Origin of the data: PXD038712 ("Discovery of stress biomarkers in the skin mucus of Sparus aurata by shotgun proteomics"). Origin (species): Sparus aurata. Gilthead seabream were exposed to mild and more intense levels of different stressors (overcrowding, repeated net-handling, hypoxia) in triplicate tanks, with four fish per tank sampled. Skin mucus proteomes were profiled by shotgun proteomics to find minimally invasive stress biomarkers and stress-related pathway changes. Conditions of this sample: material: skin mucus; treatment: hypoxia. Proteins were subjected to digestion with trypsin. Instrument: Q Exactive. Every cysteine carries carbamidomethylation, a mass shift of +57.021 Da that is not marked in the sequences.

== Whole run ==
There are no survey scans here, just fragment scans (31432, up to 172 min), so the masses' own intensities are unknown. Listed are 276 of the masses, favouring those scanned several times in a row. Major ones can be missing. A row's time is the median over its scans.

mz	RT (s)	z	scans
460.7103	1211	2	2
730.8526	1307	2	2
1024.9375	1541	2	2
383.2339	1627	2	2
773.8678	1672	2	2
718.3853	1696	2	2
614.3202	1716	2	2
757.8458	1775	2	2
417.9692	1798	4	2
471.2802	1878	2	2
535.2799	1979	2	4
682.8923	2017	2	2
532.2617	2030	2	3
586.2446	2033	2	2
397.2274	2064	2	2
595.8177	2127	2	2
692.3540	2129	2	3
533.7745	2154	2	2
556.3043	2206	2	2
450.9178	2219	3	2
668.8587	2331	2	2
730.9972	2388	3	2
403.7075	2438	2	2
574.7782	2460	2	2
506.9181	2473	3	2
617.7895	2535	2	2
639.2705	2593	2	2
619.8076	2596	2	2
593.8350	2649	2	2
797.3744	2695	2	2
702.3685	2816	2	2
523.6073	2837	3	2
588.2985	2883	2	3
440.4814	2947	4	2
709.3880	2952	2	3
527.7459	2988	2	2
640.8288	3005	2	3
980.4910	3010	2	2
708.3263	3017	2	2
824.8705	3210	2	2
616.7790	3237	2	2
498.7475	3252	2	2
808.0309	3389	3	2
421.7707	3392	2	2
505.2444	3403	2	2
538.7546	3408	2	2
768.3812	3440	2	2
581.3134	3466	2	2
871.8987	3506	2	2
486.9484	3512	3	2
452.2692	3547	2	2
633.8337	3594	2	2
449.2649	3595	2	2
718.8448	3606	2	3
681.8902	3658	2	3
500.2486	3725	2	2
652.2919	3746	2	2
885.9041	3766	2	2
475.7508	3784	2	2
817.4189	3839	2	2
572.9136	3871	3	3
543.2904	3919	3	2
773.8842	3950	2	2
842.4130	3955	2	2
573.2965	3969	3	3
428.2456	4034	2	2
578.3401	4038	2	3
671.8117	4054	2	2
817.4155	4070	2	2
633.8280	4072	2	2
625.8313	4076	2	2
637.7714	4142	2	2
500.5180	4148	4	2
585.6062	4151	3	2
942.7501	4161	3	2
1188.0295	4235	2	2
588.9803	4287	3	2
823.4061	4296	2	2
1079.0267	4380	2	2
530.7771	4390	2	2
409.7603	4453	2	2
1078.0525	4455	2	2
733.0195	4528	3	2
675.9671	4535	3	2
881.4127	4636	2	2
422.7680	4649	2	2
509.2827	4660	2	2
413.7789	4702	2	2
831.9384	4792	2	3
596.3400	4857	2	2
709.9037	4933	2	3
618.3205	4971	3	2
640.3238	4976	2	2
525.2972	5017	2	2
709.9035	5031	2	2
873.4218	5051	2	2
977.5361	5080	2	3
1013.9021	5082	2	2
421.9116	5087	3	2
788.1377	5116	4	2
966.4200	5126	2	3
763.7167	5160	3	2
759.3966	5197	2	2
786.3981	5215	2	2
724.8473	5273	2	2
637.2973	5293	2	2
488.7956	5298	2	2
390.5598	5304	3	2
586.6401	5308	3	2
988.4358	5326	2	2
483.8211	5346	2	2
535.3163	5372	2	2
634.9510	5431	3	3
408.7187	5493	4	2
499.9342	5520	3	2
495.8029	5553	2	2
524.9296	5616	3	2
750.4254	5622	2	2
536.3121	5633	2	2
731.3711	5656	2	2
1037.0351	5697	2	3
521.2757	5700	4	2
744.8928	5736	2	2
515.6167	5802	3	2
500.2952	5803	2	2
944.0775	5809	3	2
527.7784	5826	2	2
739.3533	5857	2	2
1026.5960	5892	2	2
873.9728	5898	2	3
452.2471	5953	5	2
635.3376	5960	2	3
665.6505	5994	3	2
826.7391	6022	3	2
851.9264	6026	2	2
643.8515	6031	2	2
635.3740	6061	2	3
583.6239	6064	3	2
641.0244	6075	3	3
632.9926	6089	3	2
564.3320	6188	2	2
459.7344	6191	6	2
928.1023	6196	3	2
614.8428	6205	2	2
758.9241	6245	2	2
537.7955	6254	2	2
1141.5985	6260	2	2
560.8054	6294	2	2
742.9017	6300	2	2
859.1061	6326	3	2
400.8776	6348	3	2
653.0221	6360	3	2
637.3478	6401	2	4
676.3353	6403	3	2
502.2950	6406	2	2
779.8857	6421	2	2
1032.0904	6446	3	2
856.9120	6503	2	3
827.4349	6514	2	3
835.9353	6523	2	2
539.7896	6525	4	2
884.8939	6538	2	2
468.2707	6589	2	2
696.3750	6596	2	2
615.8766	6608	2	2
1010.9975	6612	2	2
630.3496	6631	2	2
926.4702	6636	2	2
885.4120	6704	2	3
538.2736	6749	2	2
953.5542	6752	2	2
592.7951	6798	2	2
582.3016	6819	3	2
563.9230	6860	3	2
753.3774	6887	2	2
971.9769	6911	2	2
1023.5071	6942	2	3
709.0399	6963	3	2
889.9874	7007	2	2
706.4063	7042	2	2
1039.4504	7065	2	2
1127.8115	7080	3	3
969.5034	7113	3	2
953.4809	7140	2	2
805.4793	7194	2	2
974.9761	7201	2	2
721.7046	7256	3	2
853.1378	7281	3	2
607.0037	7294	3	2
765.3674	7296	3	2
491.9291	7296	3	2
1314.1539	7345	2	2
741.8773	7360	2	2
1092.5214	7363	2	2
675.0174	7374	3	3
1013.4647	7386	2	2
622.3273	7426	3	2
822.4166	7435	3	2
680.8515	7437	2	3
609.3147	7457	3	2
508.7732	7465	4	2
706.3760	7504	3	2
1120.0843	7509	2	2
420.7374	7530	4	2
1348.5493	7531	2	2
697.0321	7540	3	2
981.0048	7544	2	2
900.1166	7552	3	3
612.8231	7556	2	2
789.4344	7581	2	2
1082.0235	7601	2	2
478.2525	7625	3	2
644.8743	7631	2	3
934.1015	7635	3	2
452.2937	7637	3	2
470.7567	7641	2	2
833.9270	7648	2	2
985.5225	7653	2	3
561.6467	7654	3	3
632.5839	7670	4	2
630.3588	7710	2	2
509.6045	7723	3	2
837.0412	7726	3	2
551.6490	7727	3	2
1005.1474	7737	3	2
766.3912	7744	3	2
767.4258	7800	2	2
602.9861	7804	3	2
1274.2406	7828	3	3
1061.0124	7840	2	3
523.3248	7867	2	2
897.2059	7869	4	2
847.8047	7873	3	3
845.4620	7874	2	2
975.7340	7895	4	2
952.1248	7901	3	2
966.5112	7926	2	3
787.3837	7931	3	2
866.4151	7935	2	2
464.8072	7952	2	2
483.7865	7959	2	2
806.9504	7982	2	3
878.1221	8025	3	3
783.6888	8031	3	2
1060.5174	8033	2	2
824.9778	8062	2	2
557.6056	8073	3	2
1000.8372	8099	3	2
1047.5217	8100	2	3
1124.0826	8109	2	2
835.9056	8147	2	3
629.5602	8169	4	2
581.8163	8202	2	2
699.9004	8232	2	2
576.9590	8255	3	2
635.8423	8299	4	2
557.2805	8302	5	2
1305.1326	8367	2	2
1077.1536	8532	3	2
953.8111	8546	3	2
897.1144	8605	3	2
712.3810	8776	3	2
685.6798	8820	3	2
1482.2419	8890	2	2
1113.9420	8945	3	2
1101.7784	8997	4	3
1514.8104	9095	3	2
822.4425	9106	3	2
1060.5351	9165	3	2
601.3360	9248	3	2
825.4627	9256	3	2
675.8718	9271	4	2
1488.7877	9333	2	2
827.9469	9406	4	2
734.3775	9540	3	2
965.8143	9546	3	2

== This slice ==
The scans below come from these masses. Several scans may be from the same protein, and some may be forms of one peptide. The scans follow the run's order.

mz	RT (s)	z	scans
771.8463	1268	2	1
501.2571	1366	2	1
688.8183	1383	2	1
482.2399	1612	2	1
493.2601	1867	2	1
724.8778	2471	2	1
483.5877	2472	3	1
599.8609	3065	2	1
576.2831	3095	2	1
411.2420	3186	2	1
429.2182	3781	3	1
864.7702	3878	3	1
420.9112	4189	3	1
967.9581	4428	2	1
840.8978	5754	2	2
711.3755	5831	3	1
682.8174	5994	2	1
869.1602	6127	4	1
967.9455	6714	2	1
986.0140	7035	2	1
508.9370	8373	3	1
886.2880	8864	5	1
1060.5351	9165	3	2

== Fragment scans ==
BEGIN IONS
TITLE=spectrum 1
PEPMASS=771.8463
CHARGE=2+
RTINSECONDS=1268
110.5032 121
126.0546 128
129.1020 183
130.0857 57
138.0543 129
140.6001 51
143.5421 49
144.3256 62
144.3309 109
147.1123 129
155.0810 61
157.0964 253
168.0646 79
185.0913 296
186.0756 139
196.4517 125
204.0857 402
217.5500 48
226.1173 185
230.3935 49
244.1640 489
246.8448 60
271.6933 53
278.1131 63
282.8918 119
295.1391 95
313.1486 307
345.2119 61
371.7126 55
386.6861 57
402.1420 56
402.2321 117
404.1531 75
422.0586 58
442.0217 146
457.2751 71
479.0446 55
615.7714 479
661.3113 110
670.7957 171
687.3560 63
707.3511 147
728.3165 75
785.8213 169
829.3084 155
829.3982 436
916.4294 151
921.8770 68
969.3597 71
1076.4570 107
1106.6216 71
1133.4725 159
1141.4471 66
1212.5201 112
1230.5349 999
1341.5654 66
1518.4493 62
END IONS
Candidates: {"SPQPGCSPAGSDGTPK": "99%"}
Ions assigned: 129.1020 y1-H2O, 130.0857 y1-NH3, 147.1123 y1, 155.0810 internal PG, 157.0964 a2, 185.0913 b2, 226.1173 internal PQ, 244.1640 y2, 295.1391 b3-H2O, 313.1486 b3, 345.2119 y3, 402.1420 internal PGCS, 402.2321 y4, 615.7714 y13²⁺, 661.3113 y7, 670.7957 y14-H2O²⁺, 728.3165 y15²⁺, 829.3982 y9, 916.4294 y10, 1076.4570 y11, 1133.4725 y12, 1141.4471 b12, 1212.5201 y13-H2O, 1230.5349 y13, 1341.5654 y14-NH3

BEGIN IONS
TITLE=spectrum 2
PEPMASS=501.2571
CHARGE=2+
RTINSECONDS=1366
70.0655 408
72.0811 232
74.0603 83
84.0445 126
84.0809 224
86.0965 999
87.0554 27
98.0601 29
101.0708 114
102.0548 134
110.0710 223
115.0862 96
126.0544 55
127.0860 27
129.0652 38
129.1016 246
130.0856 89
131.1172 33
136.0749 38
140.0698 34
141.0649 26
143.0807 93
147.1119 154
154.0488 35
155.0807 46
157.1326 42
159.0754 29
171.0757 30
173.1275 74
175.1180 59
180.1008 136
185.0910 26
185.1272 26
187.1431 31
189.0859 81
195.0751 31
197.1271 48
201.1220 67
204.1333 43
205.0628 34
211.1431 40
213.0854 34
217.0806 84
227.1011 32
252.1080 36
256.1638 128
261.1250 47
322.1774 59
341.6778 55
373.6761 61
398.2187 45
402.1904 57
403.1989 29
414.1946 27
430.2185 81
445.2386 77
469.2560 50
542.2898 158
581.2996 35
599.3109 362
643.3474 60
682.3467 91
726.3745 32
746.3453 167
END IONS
Candidates: {"AAIM[Oxidation]GPPGSGK": "99%"}
Ions assigned: 70.0655 P immonium, 84.0809 K-NH3 immonium, 86.0965 L/I immonium, 115.0862 a2, 127.0860 internal GP-CO, 129.1016 y1-H2O, 130.0856 y1-NH3, 143.0807 b2, 147.1119 y1, 155.0807 internal GP, 157.1326 internal AI-CO, 185.1272 internal AI, 204.1333 y2, 205.0628 internal M[Oxidation]G, 256.1638 b3, 261.1250 internal IM[Oxidation], 341.6778 y8-CH4SO²⁺, 373.6761 y8²⁺, 398.2187 y9-CH4SO²⁺, 403.1989 b4, 430.2185 y9²⁺, 445.2386 y5, 469.2560 prec-CH4SO²⁺, 542.2898 y6, 581.2996 y7-H2O, 599.3109 y7, 682.3467 y8-CH4SO, 746.3453 y8

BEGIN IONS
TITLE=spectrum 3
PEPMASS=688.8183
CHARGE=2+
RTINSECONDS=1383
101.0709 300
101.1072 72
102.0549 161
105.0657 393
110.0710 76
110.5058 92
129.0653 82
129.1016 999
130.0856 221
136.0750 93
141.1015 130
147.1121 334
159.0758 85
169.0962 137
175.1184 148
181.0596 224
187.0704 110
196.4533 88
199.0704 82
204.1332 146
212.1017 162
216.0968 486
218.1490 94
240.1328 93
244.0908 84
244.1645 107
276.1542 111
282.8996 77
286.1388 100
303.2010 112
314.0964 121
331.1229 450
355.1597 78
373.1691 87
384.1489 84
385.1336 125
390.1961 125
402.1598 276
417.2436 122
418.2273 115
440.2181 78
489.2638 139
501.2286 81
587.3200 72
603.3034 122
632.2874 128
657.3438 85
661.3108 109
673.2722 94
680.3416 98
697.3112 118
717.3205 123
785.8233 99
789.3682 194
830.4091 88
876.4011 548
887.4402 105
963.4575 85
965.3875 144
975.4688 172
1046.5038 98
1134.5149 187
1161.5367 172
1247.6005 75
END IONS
Candidates: {"SQDAVSADNADVGK": "99%"}
Ions assigned: 101.0709 Q immonium, 101.1072 K immonium, 129.1016 y1-H2O, 130.0856 y1-NH3, 147.1121 y1, 159.0758 internal SA, 187.0704 internal DA, 199.0704 b2-NH3, 204.1332 y2, 216.0968 b2, 244.0908 internal QD, 286.1388 internal DAV, 303.2010 y3, 314.0964 b3-NH3, 331.1229 b3, 373.1691 internal DAVS, 384.1489 b4-H2O, 385.1336 b4-NH3, 402.1598 b4, 418.2273 y4, 489.2638 y5, 501.2286 b5, 603.3034 y6, 789.3682 y8, 876.4011 y9, 975.4688 y10, 1046.5038 y11, 1161.5367 y12

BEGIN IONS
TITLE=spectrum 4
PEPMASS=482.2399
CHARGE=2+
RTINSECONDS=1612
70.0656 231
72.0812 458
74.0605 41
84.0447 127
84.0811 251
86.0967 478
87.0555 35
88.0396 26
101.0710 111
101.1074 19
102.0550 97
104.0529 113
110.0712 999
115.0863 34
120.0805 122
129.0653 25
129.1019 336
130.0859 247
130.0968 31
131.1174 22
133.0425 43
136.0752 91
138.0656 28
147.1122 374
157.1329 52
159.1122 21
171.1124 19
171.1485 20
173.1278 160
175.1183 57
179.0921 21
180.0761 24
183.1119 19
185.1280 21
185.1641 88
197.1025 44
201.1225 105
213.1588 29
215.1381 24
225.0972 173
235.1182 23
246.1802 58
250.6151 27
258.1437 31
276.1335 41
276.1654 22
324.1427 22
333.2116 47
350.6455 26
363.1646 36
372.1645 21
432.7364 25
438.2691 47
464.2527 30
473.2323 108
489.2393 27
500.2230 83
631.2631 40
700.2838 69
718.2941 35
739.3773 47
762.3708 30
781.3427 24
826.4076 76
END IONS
Candidates: {"HSFQMSVK": "99%"}
Ions assigned: 72.0812 V immonium, 84.0447 Q-NH3 immonium, 84.0811 K-NH3 immonium, 101.0710 Q immonium, 101.1074 K immonium, 104.0529 M immonium, 110.0712 H immonium, 120.0805 F immonium, 129.1019 y1-H2O, 130.0859 y1-NH3, 147.1122 y1, 197.1025 a2, 225.0972 b2, 246.1802 y2, 250.6151 b4²⁺, 276.1335 internal FQ, 333.2116 y3, 350.6455 b6-H2O²⁺, 363.1646 internal SFQ, 372.1645 b3, 464.2527 y4, 473.2323 prec-H2O²⁺, 500.2230 b4, 631.2631 b5, 700.2838 b6-H2O, 718.2941 b6, 739.3773 y6, 826.4076 y7

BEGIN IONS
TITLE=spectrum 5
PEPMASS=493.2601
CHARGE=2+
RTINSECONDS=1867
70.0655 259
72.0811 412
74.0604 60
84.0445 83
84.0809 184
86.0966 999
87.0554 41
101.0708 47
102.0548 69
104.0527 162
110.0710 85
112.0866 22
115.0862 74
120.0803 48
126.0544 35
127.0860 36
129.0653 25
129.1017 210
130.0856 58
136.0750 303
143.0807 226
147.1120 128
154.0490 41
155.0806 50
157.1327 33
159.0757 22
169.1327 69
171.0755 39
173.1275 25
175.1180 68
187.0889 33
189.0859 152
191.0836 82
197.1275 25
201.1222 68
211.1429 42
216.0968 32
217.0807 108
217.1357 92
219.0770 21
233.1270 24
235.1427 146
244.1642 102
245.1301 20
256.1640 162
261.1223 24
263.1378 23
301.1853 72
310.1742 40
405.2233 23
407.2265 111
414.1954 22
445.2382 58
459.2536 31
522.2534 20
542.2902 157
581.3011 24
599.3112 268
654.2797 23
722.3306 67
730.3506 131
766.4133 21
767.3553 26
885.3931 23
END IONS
Relative to scan 2, the neutral mass is about 15.99 Da lighter. Recurring here: scan 2's b2, b3, y1, y5, y6 and y7. Moved by the same mass: that scan's y8 to 730.3506.
Candidates: {"AAIMGPPGSGK": "99%"}
Ions assigned: 70.0655 P immonium, 84.0809 K-NH3 immonium, 86.0966 L/I immonium, 104.0527 M immonium, 115.0862 a2, 127.0860 internal GP-CO, 129.1017 y1-H2O, 130.0856 y1-NH3, 143.0807 b2, 147.1120 y1, 155.0806 internal GP, 217.1357 internal IM-CO, 245.1301 internal IM, 256.1640 b3, 263.1378 y6-NH3²⁺, 445.2382 y5, 542.2902 y6, 581.3011 y7-H2O, 599.3112 y7, 730.3506 y8

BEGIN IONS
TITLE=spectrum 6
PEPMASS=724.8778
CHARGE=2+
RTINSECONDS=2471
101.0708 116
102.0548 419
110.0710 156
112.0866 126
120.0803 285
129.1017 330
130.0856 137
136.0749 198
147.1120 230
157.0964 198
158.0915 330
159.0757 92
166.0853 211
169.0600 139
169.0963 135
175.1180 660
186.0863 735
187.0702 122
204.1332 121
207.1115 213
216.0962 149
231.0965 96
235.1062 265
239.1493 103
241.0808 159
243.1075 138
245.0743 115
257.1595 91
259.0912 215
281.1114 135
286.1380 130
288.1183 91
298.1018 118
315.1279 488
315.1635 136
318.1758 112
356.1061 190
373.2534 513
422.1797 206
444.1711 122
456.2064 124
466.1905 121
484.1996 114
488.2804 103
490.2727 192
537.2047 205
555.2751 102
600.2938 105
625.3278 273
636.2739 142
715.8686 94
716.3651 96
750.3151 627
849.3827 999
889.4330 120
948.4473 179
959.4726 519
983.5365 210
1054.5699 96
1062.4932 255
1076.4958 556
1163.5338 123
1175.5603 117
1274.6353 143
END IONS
Candidates: {"SFVRPSGTEDVVR": "99%"}
Ions assigned: 102.0548 E immonium, 112.0866 R-NH3 immonium, 120.0803 F immonium, 158.0915 y1-NH3, 175.1180 y1, 207.1115 a2, 235.1062 b2, 257.1595 y2-NH3, 288.1183 internal GTE, 373.2534 y3, 488.2804 y4, 490.2727 b4, 600.2938 y5-NH3, 715.8686 prec-H2O²⁺, 716.3651 prec-NH3²⁺, 959.4726 y9, 1076.4958 b10, 1175.5603 b11, 1274.6353 b12
Probable second peptide in the scan: VGETNVVNVDCSR (2+, m/z 724.84): 157.0964 b2, 286.1380 b3, 422.1797 y3, 537.2047 y4, 636.2739 y5, 750.3151 y6, 849.3827 y7, 948.4473 y8, 1062.4932 y9, 1163.5338 y10

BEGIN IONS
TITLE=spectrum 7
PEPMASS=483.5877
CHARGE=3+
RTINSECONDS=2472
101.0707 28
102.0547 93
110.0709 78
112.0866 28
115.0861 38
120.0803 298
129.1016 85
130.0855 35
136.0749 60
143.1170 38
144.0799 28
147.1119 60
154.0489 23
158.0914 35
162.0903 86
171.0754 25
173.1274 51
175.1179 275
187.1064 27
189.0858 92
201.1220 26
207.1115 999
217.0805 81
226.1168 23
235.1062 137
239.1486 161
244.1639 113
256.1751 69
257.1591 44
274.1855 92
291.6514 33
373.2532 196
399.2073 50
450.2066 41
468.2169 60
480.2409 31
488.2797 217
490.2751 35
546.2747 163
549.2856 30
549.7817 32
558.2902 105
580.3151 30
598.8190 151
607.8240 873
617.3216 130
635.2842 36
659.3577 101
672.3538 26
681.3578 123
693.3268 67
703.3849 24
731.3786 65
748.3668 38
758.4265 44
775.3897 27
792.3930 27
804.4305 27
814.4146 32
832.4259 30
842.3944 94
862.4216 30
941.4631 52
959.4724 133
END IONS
The same neutral mass as scan 6, at another charge and at about the same time. The peaks in common include that scan's b2, b4, y1, y3, y4 and y9.
Candidates: {"SFVRPSGTEDVVR": "99%"}
Ions assigned: 102.0547 E immonium, 112.0866 R-NH3 immonium, 120.0803 F immonium, 158.0914 y1-NH3, 175.1179 y1, 207.1115 a2, 235.1062 b2, 256.1751 y2-H2O, 257.1591 y2-NH3, 274.1855 y2, 373.2532 y3, 480.2409 y9²⁺, 488.2797 y4, 490.2751 b4, 549.2856 y10-H2O²⁺, 549.7817 y10-NH3²⁺, 558.2902 y10²⁺, 598.8190 y11-H2O²⁺, 607.8240 y11²⁺, 617.3216 y5, 672.3538 y12-H2O²⁺, 681.3578 y12²⁺, 703.3849 a7, 731.3786 b7, 775.3897 y7, 804.4305 a8, 814.4146 b8-H2O, 832.4259 b8, 862.4216 y8, 941.4631 y9-H2O, 959.4724 y9

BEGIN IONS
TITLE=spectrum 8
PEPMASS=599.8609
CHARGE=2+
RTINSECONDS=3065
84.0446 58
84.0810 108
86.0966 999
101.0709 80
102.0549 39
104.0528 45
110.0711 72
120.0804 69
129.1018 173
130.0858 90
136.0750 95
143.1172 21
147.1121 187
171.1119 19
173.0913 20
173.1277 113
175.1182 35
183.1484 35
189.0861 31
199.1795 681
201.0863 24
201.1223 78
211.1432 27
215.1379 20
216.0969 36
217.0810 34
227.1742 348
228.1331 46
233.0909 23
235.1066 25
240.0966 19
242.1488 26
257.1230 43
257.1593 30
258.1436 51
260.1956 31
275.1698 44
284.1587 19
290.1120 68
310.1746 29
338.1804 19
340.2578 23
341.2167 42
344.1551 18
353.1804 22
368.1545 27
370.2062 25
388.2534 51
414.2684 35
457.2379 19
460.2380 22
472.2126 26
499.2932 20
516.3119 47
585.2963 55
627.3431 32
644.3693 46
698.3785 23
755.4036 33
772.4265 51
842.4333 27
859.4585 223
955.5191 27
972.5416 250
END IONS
Candidates: {"LILSQQQLQK": "99%"}
Ions assigned: 84.0446 Q-NH3 immonium, 84.0810 K-NH3 immonium, 86.0966 L/I immonium, 101.0709 Q immonium, 129.1018 y1-H2O, 130.0858 y1-NH3, 147.1121 y1, 173.1277 internal LS-CO, 199.1795 a2, 201.1223 internal LS, 216.0969 internal SQ, 227.1742 b2, 242.1488 internal QL, 257.1230 internal QQ, 257.1593 y2-H2O, 258.1436 y2-NH3, 275.1698 y2, 340.2578 b3, 344.1551 internal SQQ, 370.2062 internal QQL, 388.2534 y3, 457.2379 internal LSQQ, 472.2126 internal SQQQ, 516.3119 y4, 627.3431 y5-NH3, 644.3693 y5, 755.4036 y6-NH3, 772.4265 y6, 842.4333 y7-NH3, 859.4585 y7, 955.5191 y8-NH3, 972.5416 y8

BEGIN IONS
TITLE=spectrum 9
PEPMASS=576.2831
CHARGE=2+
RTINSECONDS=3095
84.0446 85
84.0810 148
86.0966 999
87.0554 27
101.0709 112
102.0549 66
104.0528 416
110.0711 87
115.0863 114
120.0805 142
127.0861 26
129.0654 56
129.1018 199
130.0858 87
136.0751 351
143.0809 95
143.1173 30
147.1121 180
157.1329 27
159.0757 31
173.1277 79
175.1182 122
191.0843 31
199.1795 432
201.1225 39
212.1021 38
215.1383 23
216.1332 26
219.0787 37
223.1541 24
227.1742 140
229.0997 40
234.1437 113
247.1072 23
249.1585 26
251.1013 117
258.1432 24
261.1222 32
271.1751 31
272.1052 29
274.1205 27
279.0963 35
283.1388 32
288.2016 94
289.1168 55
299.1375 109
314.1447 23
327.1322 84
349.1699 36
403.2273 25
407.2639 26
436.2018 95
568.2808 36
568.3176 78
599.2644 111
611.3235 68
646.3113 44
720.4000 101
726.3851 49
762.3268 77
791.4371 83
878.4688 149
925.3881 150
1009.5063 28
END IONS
Candidates: {"IIYYYSDSK": "99%"}
Ions assigned: 84.0810 K-NH3 immonium, 86.0966 L/I immonium, 129.1018 y1-H2O, 130.0858 y1-NH3, 136.0751 Y immonium, 147.1121 y1, 199.1795 a2, 216.1332 y2-H2O, 227.1742 b2, 234.1437 y2, 251.1013 internal YS, 299.1375 internal YY-CO, 327.1322 internal YY, 349.1699 y3, 436.2018 y4, 599.2644 y5, 762.3268 y6, 925.3881 y7
Probable second peptide in the scan: AAMSAGQQFIK (2+, m/z 576.30): 143.0809 b2, 274.1205 b3, 407.2639 y3, 720.4000 y6, 791.4371 y7, 878.4688 y8, 1009.5063 y9

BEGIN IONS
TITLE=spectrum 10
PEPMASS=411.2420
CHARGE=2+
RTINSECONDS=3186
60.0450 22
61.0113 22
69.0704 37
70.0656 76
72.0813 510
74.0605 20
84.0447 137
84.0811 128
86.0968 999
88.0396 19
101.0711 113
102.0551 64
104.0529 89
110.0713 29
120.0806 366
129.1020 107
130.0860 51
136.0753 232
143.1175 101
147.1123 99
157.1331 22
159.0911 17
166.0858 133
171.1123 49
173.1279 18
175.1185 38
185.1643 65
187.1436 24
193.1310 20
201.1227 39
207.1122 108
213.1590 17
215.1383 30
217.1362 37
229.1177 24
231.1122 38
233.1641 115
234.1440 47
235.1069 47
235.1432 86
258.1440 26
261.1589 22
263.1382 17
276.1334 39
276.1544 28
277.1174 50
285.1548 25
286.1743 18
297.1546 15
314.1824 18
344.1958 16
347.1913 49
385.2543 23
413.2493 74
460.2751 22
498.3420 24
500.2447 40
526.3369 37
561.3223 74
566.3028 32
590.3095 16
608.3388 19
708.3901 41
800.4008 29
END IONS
Candidates: {"IFTLAEK": "95%"}
Ions assigned: 74.0605 T immonium, 84.0447 E-H2O immonium, 84.0811 K-NH3 immonium, 86.0968 L/I immonium, 102.0551 E immonium, 120.0806 F immonium, 129.1020 y1-H2O, 130.0860 y1-NH3, 147.1123 y1, 233.1641 a2, 258.1440 y2-H2O, 261.1589 b2, 276.1544 y2, 286.1743 internal TLA, 344.1958 b3-H2O, 347.1913 y3, 460.2751 y4, 561.3223 y5, 708.3901 y6

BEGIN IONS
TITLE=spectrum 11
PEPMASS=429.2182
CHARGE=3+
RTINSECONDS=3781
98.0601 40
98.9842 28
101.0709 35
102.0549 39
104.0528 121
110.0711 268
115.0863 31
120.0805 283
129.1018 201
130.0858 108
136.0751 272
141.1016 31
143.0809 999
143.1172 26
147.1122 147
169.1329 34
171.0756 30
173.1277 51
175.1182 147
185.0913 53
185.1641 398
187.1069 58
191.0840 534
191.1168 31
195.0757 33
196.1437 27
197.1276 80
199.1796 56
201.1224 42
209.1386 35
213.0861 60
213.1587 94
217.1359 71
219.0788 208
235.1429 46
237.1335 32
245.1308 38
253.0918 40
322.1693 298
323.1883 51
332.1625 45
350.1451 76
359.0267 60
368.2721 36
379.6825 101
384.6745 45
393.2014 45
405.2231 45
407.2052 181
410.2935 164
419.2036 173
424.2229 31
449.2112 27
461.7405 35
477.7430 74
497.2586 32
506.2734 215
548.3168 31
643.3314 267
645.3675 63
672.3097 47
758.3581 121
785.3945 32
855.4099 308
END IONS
Candidates: {"SMLVPDHVMTR": "99%"}
Ions assigned: 104.0528 M immonium, 110.0711 H immonium, 169.1329 internal VP-CO, 175.1182 y1, 185.0913 internal PD-CO, 185.1641 internal LV-CO, 191.0840 a2, 197.1276 internal VP, 209.1386 internal HV-CO, 213.0861 internal PD, 213.1587 internal LV, 217.1359 internal ML-CO, 219.0788 b2, 237.1335 internal HV, 245.1308 internal ML, 253.0918 internal DH, 322.1693 y5²⁺, 332.1625 b3, 350.1451 internal PDH, 379.6825 y6²⁺, 407.2052 y3, 419.2036 y7-H2O²⁺, 449.2112 internal VPDH, 477.7430 y8²⁺, 506.2734 y4, 643.3314 y5, 758.3581 y6, 855.4099 y7

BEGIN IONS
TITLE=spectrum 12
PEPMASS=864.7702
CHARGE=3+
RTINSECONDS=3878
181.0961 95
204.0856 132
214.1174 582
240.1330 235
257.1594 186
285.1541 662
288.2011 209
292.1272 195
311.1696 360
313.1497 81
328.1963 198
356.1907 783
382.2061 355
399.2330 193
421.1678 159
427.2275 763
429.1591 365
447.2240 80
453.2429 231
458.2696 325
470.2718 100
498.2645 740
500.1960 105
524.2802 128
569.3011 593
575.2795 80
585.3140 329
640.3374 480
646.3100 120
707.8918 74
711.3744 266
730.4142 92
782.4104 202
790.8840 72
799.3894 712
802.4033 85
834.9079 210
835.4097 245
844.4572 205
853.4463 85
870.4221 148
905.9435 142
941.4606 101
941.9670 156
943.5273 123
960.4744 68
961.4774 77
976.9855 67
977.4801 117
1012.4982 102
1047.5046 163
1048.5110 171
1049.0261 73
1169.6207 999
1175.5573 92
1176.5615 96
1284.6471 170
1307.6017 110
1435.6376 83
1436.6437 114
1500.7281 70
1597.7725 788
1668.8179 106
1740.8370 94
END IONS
Candidates: {"AAAAAAAAAAAAAAPSEDPEVNGSKPVSR": "75%", "something else": "25%"}
Ions assigned: 214.1174 b3, 240.1330 internal AAP, 257.1594 a4, 285.1541 b4, 311.1696 internal AAAP, 328.1963 y6-H2O²⁺, 356.1907 b5, 399.2330 a6, 427.2275 b6, 429.1591 internal PSED, 458.2696 y4, 470.2718 a7, 498.2645 b7, 569.3011 b8, 585.3140 y11²⁺, 640.3374 b9, 711.3744 b10, 730.4142 y7, 782.4104 b11, 790.8840 y15-NH3²⁺, 799.3894 y15²⁺, 834.9079 y16²⁺, 835.4097 y16²⁺+i, 844.4572 y8, 853.4463 b12, 870.4221 y17²⁺, 905.9435 y18²⁺, 941.4606 y19²⁺, 941.9670 y19²⁺+i, 943.5273 y9, 976.9855 y20²⁺, 977.4801 y20²⁺+i, 1012.4982 y21²⁺, 1169.6207 y11, 1284.6471 y12, 1500.7281 y14, 1597.7725 y15, 1668.8179 y16

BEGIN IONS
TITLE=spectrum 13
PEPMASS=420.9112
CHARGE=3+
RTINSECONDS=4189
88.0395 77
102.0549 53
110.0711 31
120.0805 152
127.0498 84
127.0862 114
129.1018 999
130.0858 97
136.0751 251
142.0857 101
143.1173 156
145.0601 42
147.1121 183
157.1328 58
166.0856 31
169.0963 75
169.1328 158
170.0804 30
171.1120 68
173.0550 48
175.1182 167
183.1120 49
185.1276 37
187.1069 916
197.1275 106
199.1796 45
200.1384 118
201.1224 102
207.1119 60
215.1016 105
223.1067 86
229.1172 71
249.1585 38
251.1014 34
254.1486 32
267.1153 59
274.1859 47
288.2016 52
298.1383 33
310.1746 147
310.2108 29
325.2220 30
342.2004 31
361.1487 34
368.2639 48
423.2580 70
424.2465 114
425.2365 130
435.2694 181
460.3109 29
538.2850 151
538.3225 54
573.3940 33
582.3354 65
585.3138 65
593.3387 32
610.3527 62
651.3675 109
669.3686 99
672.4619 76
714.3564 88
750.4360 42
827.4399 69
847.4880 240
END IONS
Candidates: {"DVAKPVIDLYK": "99%"}
Ions assigned: 88.0395 a1, 129.1018 y1-H2O, 130.0858 y1-NH3, 136.0751 Y immonium, 147.1121 y1, 187.1069 a2, 215.1016 b2, 310.1746 y2, 310.2108 internal PVI, 325.2220 internal KPV, 342.2004 internal IDL, 423.2580 y3, 424.2465 y7²⁺, 425.2365 internal PVID, 538.2850 y4, 538.3225 internal PVIDL, 610.3527 b6, 651.3675 y5, 750.4360 y6, 847.4880 y7

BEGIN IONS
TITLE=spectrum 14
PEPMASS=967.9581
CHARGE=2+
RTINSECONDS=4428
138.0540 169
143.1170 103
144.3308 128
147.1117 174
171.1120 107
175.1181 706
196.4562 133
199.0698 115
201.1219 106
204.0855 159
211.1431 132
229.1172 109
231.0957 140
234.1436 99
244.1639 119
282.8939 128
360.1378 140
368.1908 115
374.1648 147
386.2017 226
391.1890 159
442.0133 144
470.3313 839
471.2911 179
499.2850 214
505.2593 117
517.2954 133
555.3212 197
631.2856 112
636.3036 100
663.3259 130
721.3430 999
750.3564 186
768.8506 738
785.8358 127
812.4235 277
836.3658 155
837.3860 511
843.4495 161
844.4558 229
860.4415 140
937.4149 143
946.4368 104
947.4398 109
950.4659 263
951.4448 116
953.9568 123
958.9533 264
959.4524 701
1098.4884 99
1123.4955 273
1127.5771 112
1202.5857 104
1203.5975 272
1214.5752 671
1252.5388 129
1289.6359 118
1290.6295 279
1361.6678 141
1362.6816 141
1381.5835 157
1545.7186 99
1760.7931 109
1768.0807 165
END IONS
Candidates: {"GLIDRQEWTDSGSVSER": "90%"}
Ions assigned: 143.1170 a2, 171.1120 b2, 175.1181 y1, 201.1219 internal ID-CO, 229.1172 internal ID, 374.1648 y3-NH3, 391.1890 y3, 555.3212 b5, 721.3430 y7, 768.8506 y13²⁺, 812.4235 b7, 836.3658 y8, 937.4149 y9, 958.9533 prec-H2O²⁺, 959.4524 prec-NH3²⁺, 1123.4955 y10, 1214.5752 b10, 1252.5388 y11, 1760.7931 b16

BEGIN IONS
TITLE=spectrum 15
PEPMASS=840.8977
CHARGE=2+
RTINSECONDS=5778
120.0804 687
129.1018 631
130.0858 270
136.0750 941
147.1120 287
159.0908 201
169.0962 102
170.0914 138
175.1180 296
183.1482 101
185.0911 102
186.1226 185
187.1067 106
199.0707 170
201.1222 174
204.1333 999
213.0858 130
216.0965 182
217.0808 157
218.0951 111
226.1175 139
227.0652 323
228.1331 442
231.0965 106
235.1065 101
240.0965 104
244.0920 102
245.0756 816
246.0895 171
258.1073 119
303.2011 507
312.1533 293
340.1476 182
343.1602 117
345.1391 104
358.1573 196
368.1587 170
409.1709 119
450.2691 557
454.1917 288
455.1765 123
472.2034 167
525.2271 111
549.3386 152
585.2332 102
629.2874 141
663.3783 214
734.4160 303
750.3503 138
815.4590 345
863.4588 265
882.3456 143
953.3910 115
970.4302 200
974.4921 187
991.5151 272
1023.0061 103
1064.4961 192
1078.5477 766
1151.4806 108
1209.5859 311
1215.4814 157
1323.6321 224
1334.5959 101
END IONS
Candidates: {"EDINMSQEANVFVGK": "99%"}
Ions assigned: 120.0804 F immonium, 129.1018 y1-H2O, 130.0858 y1-NH3, 147.1120 y1, 186.1226 y2-H2O, 187.1067 y2-NH3, 204.1333 y2, 216.0965 internal SQ, 217.0808 a2, 218.0951 internal NM-CO, 227.0652 b2-H2O, 228.1331 internal IN, 240.0965 internal QE-H2O, 245.0756 b2, 246.0895 internal NM, 258.1073 internal QE, 303.2011 y3, 340.1476 b3-H2O, 343.1602 internal DIN, 345.1391 internal SQE, 358.1573 b3, 450.2691 y4, 454.1917 b4-H2O, 455.1765 b4-NH3, 472.2034 b4, 549.3386 y5, 585.2332 b5-H2O, 663.3783 y6, 734.4160 y7, 863.4588 y8, 974.4921 y9-NH3, 991.5151 y9, 1078.5477 y10, 1209.5859 y11, 1323.6321 y12

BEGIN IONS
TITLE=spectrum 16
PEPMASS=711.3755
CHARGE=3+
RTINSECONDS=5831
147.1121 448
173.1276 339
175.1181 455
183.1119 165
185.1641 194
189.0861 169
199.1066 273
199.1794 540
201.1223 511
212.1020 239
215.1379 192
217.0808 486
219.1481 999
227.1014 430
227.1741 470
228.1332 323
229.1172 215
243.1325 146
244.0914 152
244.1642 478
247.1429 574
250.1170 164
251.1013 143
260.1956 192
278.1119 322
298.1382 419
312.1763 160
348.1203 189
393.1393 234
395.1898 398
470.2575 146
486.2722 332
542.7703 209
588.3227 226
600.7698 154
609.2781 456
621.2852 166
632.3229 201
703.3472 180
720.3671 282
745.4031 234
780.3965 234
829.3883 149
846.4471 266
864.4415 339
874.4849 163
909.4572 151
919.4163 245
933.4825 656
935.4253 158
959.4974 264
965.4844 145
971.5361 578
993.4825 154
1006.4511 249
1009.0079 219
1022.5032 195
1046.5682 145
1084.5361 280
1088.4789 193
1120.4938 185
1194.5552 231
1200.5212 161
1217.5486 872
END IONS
Candidates: {"LLDQPPAEPEAPTDVTTLPK": "90%"}
Ions assigned: 147.1121 y1, 199.1794 a2, 227.1741 b2, 244.1642 y2, 470.2575 b4, 486.2722 y9²⁺, 864.4415 b8, 874.4849 y8, 971.5361 y9

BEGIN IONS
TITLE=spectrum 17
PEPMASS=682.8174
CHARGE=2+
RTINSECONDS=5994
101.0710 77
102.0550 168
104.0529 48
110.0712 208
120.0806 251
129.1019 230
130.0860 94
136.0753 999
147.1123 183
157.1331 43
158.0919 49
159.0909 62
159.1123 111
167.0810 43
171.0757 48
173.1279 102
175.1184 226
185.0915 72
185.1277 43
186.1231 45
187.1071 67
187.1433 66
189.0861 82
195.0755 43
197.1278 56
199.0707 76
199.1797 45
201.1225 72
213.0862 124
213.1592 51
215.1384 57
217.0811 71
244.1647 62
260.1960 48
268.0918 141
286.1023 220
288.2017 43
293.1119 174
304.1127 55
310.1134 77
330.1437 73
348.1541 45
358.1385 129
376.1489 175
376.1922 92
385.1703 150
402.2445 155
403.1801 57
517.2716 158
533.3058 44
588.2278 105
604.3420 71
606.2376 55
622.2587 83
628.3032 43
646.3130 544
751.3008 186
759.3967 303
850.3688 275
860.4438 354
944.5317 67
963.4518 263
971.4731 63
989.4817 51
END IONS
Candidates: {"[Gln->pyro-Glu]-QTYETIEDNIR": "99%"}
Ions assigned: 101.0710 Q immonium, 102.0550 E immonium, 136.0753 Y immonium, 158.0919 y1-NH3, 175.1184 y1, 185.0915 a2, 187.1433 internal TI-CO, 195.0755 b2-H2O, 197.1278 internal TI-H2O, 213.0862 b2, 215.1384 internal TI, 288.2017 y2, 293.1119 internal YE, 348.1541 a3, 358.1385 b3-H2O, 376.1489 b3, 402.2445 y3, 517.2716 y4, 588.2278 b5-H2O, 606.2376 b5, 628.3032 y5-H2O, 646.3130 y5, 759.3967 y6, 860.4438 y7, 971.4731 y8-H2O, 989.4817 y8

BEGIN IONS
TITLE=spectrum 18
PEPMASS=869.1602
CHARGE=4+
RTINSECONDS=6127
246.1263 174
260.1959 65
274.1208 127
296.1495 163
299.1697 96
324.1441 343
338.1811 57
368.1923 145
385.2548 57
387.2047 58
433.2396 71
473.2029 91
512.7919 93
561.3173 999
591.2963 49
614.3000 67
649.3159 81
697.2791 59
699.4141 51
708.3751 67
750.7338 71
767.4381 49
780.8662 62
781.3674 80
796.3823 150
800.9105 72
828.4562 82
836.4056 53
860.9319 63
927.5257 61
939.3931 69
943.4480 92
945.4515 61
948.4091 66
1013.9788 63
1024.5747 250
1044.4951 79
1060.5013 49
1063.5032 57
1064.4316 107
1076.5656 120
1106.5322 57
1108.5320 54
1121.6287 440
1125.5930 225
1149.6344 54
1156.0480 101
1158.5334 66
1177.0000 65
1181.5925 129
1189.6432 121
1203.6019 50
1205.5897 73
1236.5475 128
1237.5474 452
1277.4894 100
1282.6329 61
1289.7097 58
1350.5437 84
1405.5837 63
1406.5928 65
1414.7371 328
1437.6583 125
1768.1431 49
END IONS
Candidates: {"SHLDDESTNYDKPPYDYSPQPPVESNLPLR": "90%"}
Ions assigned: 338.1811 b3, 385.2548 y3, 473.2029 internal PPYD, 512.7919 y9²⁺, 561.3173 y10²⁺, 697.2791 b6, 699.4141 y6, 828.4562 y7, 927.5257 y8, 939.3931 b16²⁺, 1024.5747 y9, 1064.4316 b18²⁺, 1121.6287 y10, 1158.5334 prec³⁺, 1177.0000 b20²⁺, 1277.4894 b11, 1405.5837 b12, 1406.5928 b12+i

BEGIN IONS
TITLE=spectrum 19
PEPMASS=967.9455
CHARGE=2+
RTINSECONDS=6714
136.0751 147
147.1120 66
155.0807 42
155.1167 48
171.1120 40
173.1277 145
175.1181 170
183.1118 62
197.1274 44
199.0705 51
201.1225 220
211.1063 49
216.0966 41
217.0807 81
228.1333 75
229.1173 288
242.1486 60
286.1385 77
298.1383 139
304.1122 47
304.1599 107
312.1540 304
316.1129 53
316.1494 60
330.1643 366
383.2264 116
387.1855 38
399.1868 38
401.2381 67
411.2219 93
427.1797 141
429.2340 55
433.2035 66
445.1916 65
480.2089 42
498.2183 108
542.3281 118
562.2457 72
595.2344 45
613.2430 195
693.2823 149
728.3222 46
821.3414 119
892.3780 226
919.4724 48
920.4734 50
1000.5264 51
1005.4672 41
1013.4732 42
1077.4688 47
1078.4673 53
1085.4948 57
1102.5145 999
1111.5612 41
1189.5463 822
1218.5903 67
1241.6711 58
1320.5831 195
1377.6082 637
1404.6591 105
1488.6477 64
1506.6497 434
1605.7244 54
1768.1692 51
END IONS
Candidates: {"LDTVEGMSPLAQMEEER": "99%"}
Ions assigned: 175.1181 y1, 199.0705 internal DT-H2O, 201.1225 a2, 211.1063 b2-H2O, 217.0807 internal DT, 229.1173 b2, 286.1385 internal VEG, 298.1383 internal DTV-H2O, 304.1599 y2, 312.1540 b3-H2O, 316.1494 internal DTV, 330.1643 b3, 387.1855 internal TVEG, 401.2381 a4, 411.2219 b4-H2O, 429.2340 b4, 433.2035 y3, 445.1916 internal DTVE, 562.2457 y4, 693.2823 y5, 728.3222 b7-H2O, 821.3414 y6, 892.3780 y7, 1005.4672 y8, 1085.4948 y9-NH3, 1102.5145 y9, 1189.5463 y10, 1320.5831 y11, 1377.6082 y12, 1488.6477 y13-H2O, 1506.6497 y13, 1605.7244 y14

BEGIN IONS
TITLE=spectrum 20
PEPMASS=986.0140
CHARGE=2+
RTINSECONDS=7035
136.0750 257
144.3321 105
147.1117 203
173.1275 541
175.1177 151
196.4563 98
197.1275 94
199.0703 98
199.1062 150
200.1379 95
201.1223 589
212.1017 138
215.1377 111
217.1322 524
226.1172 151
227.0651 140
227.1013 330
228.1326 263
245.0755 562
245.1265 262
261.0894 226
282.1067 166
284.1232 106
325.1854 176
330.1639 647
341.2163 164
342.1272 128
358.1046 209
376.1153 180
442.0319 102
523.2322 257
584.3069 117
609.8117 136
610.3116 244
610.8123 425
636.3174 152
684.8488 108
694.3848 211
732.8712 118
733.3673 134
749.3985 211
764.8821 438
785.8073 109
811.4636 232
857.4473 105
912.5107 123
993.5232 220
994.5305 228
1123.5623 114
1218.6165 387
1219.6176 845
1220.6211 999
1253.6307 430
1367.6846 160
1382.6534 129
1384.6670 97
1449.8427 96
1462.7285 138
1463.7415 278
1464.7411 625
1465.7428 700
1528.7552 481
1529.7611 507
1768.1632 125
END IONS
Candidates: {"TVELPGGLLEDHFDTTVK": "60%", "something else": "40%"}
Ions assigned: 147.1117 y1, 173.1275 a2, 201.1223 b2, 330.1639 b3, 764.8821 y14²⁺, 1528.7552 y14, 1529.7611 y14+i

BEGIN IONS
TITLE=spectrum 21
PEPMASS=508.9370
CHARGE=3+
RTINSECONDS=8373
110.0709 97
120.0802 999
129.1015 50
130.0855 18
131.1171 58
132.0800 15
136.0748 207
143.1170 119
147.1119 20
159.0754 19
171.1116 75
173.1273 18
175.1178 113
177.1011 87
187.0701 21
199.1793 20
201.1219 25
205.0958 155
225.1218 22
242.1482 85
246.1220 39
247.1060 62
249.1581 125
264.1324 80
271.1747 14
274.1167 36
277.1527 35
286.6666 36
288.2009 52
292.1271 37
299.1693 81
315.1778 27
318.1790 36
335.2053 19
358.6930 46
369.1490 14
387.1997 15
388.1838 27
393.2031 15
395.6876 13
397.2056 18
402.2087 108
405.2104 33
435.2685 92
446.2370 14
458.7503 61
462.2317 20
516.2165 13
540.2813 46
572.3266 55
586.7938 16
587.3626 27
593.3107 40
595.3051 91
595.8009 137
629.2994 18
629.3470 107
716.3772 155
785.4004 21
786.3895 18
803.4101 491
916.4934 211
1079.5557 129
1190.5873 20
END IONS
Candidates: {"FGLQYLSSGHFLR": "99%"}
Ions assigned: 110.0709 H immonium, 120.0802 F immonium, 136.0748 Y immonium, 143.1170 internal GL-CO, 171.1116 internal GL, 173.1273 internal LS-CO, 175.1178 y1, 177.1011 a2, 201.1219 internal LS, 205.0958 b2, 242.1482 internal LQ, 249.1581 internal YL-CO, 264.1324 internal QY-CO, 271.1747 y2-NH3, 277.1527 internal YL, 286.6666 y4²⁺, 288.2009 y2, 292.1271 internal QY, 299.1693 internal GLQ, 315.1778 y5²⁺, 318.1790 b3, 358.6930 y6²⁺, 369.1490 internal SSGH, 393.2031 y7-H2O²⁺, 402.2087 y7²⁺, 405.2104 internal LQY, 435.2685 y3, 446.2370 b4, 458.7503 y8²⁺, 462.2317 internal GLQY, 540.2813 y9²⁺, 572.3266 y4, 595.3051 y10-H2O²⁺, 595.8009 y10-NH3²⁺, 629.3470 y5, 716.3772 y6, 785.4004 y7-H2O, 786.3895 y7-NH3, 803.4101 y7, 916.4934 y8, 1079.5557 y9, 1190.5873 y10-NH3

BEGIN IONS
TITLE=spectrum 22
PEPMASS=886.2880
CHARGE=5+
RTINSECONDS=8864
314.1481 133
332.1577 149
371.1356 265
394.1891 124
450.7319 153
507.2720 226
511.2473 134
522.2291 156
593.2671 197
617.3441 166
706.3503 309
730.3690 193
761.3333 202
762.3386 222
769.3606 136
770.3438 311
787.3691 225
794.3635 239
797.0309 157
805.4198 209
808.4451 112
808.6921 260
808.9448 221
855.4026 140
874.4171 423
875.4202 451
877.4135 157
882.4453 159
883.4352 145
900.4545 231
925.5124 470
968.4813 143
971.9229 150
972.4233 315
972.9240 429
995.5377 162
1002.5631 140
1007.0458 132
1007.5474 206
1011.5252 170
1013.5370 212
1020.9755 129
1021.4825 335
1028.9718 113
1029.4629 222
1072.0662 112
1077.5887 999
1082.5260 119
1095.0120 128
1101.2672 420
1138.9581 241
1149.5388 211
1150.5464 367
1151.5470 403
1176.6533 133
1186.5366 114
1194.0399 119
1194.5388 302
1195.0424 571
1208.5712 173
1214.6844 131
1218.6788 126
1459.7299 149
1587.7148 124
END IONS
Candidates: {"QMQVSNVLLLAPEGVRPLQVLEYPQFHQLALRPDSVLTK": "60%", "something else": "40%"}
Ions assigned: 371.1356 b3-NH3, 617.3441 y16³⁺, 769.3606 b7-H2O, 770.3438 b7-NH3, 787.3691 b7, 882.4453 b8-H2O, 883.4352 b8-NH3, 900.4545 b8, 925.5124 y16²⁺, 1007.0458 y17²⁺, 1007.5474 y17²⁺+i, 1013.5370 b9, 1077.5887 y28³⁺, 1101.2672 y29³⁺, 1138.9581 y30³⁺, 1176.6533 y31³⁺

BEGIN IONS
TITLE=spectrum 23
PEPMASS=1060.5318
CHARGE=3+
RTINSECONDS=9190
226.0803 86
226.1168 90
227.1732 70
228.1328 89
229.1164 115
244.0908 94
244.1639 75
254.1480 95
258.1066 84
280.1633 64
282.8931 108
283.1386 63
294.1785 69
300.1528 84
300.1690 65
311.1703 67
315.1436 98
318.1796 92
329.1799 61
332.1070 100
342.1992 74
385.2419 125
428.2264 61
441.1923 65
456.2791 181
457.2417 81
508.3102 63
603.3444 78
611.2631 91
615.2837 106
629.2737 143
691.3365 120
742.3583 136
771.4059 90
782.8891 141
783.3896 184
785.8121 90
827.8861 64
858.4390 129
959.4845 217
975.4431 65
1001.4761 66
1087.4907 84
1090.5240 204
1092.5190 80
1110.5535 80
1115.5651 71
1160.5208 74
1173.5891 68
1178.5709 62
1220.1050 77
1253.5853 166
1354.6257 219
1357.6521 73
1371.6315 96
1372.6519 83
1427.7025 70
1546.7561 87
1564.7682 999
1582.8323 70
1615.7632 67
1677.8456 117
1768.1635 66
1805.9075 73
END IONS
Candidates: {"TDDPSLIEGFLWQIPLTYMTSASSTIHR": "90%"}
Ions assigned: 227.1732 internal LI, 300.1528 internal IEG, 300.1690 internal LW, 315.1436 internal WQ, 318.1796 internal GFL, 332.1070 b3, 428.2264 internal LWQ, 611.2631 b6-H2O, 629.2737 b6, 742.3583 b7, 771.4059 y7, 782.8891 y14²⁺, 783.3896 y14²⁺+i, 858.4390 y8, 959.4845 y9, 1090.5240 y10, 1253.5853 y11, 1354.6257 y12, 1546.7561 y14-H2O, 1564.7682 y14, 1677.8456 y15, 1805.9075 y16

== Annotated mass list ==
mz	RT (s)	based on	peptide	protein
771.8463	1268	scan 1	SPQPGCSPAGSDGTPK	NIPBL
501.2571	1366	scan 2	AAIM[Oxidation]GPPGSGK	AK4
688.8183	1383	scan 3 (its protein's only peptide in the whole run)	SQDAVSADNADVGK	ARID4B (rests on one peptide)
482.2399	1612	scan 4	HSFQMSVK	ERAP1
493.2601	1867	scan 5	AAIMGPPGSGK	AK4
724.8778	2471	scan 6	SFVRPSGTEDVVR	PGM3
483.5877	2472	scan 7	SFVRPSGTEDVVR	PGM3
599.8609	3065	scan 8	LILSQQQLQK	DCTN1
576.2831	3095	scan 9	IIYYYSDSK	PGM3
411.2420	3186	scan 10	IFTLAEK	YARS1
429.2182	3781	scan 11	SMLVPDHVMTR	AK4
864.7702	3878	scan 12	AAAAAAAAAAAAAAPSEDPEVNGSKPVSR (uncertain)	-
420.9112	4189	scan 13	DVAKPVIDLYK	AK4
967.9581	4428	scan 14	GLIDRQEWTDSGSVSER	ERAP1
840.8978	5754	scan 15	EDINMSQEANVFVGK	PGM3
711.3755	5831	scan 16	LLDQPPAEPEAPTDVTTLPK	TMPO
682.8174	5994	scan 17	[Gln->pyro-Glu]-QTYETIEDNIR	ERAP1
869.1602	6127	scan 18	SHLDDESTNYDKPPYDYSPQPPVESNLPLR	OCLN
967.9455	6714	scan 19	LDTVEGMSPLAQMEEER	SEPTIN7
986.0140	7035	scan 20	TVELPGGLLEDHFDTTVK (uncertain)	ERAP1, if the peptide is right
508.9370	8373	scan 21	FGLQYLSSGHFLR	AK4
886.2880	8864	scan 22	QMQVSNVLLLAPEGVRPLQVLEYPQFHQLALRPDSVLTK (uncertain)	ERAP1, if the peptide is right
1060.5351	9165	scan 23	TDDPSLIEGFLWQIPLTYMTSASSTIHR	ERAP1

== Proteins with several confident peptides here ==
- Scans 2, 5, 11, 13 and 21: 4 peptides of GTP:AMP phosphotransferase AK3, mitochondrial (AK4, A0A671VDT3). These scans cover residues 7-17, 28-40, 60-70 and 175-185 of its 226 residues.
- Scans 4, 14, 17 and 23: 4 peptides of Aminopeptidase (ERAP1, A0A671WWM2). These scans cover residues 546-573, 703-719, 785-792 and 905-915 of its 940 residues. Scans 20 and 22 may belong here too.
- Scans 6, 7, 9 and 15: 3 peptides of Phosphoacetylglucosamine mutase (PGM3, A0A671X0C9). These scans cover residues 115-129, 284-292 and 497-509 of its 546 residues.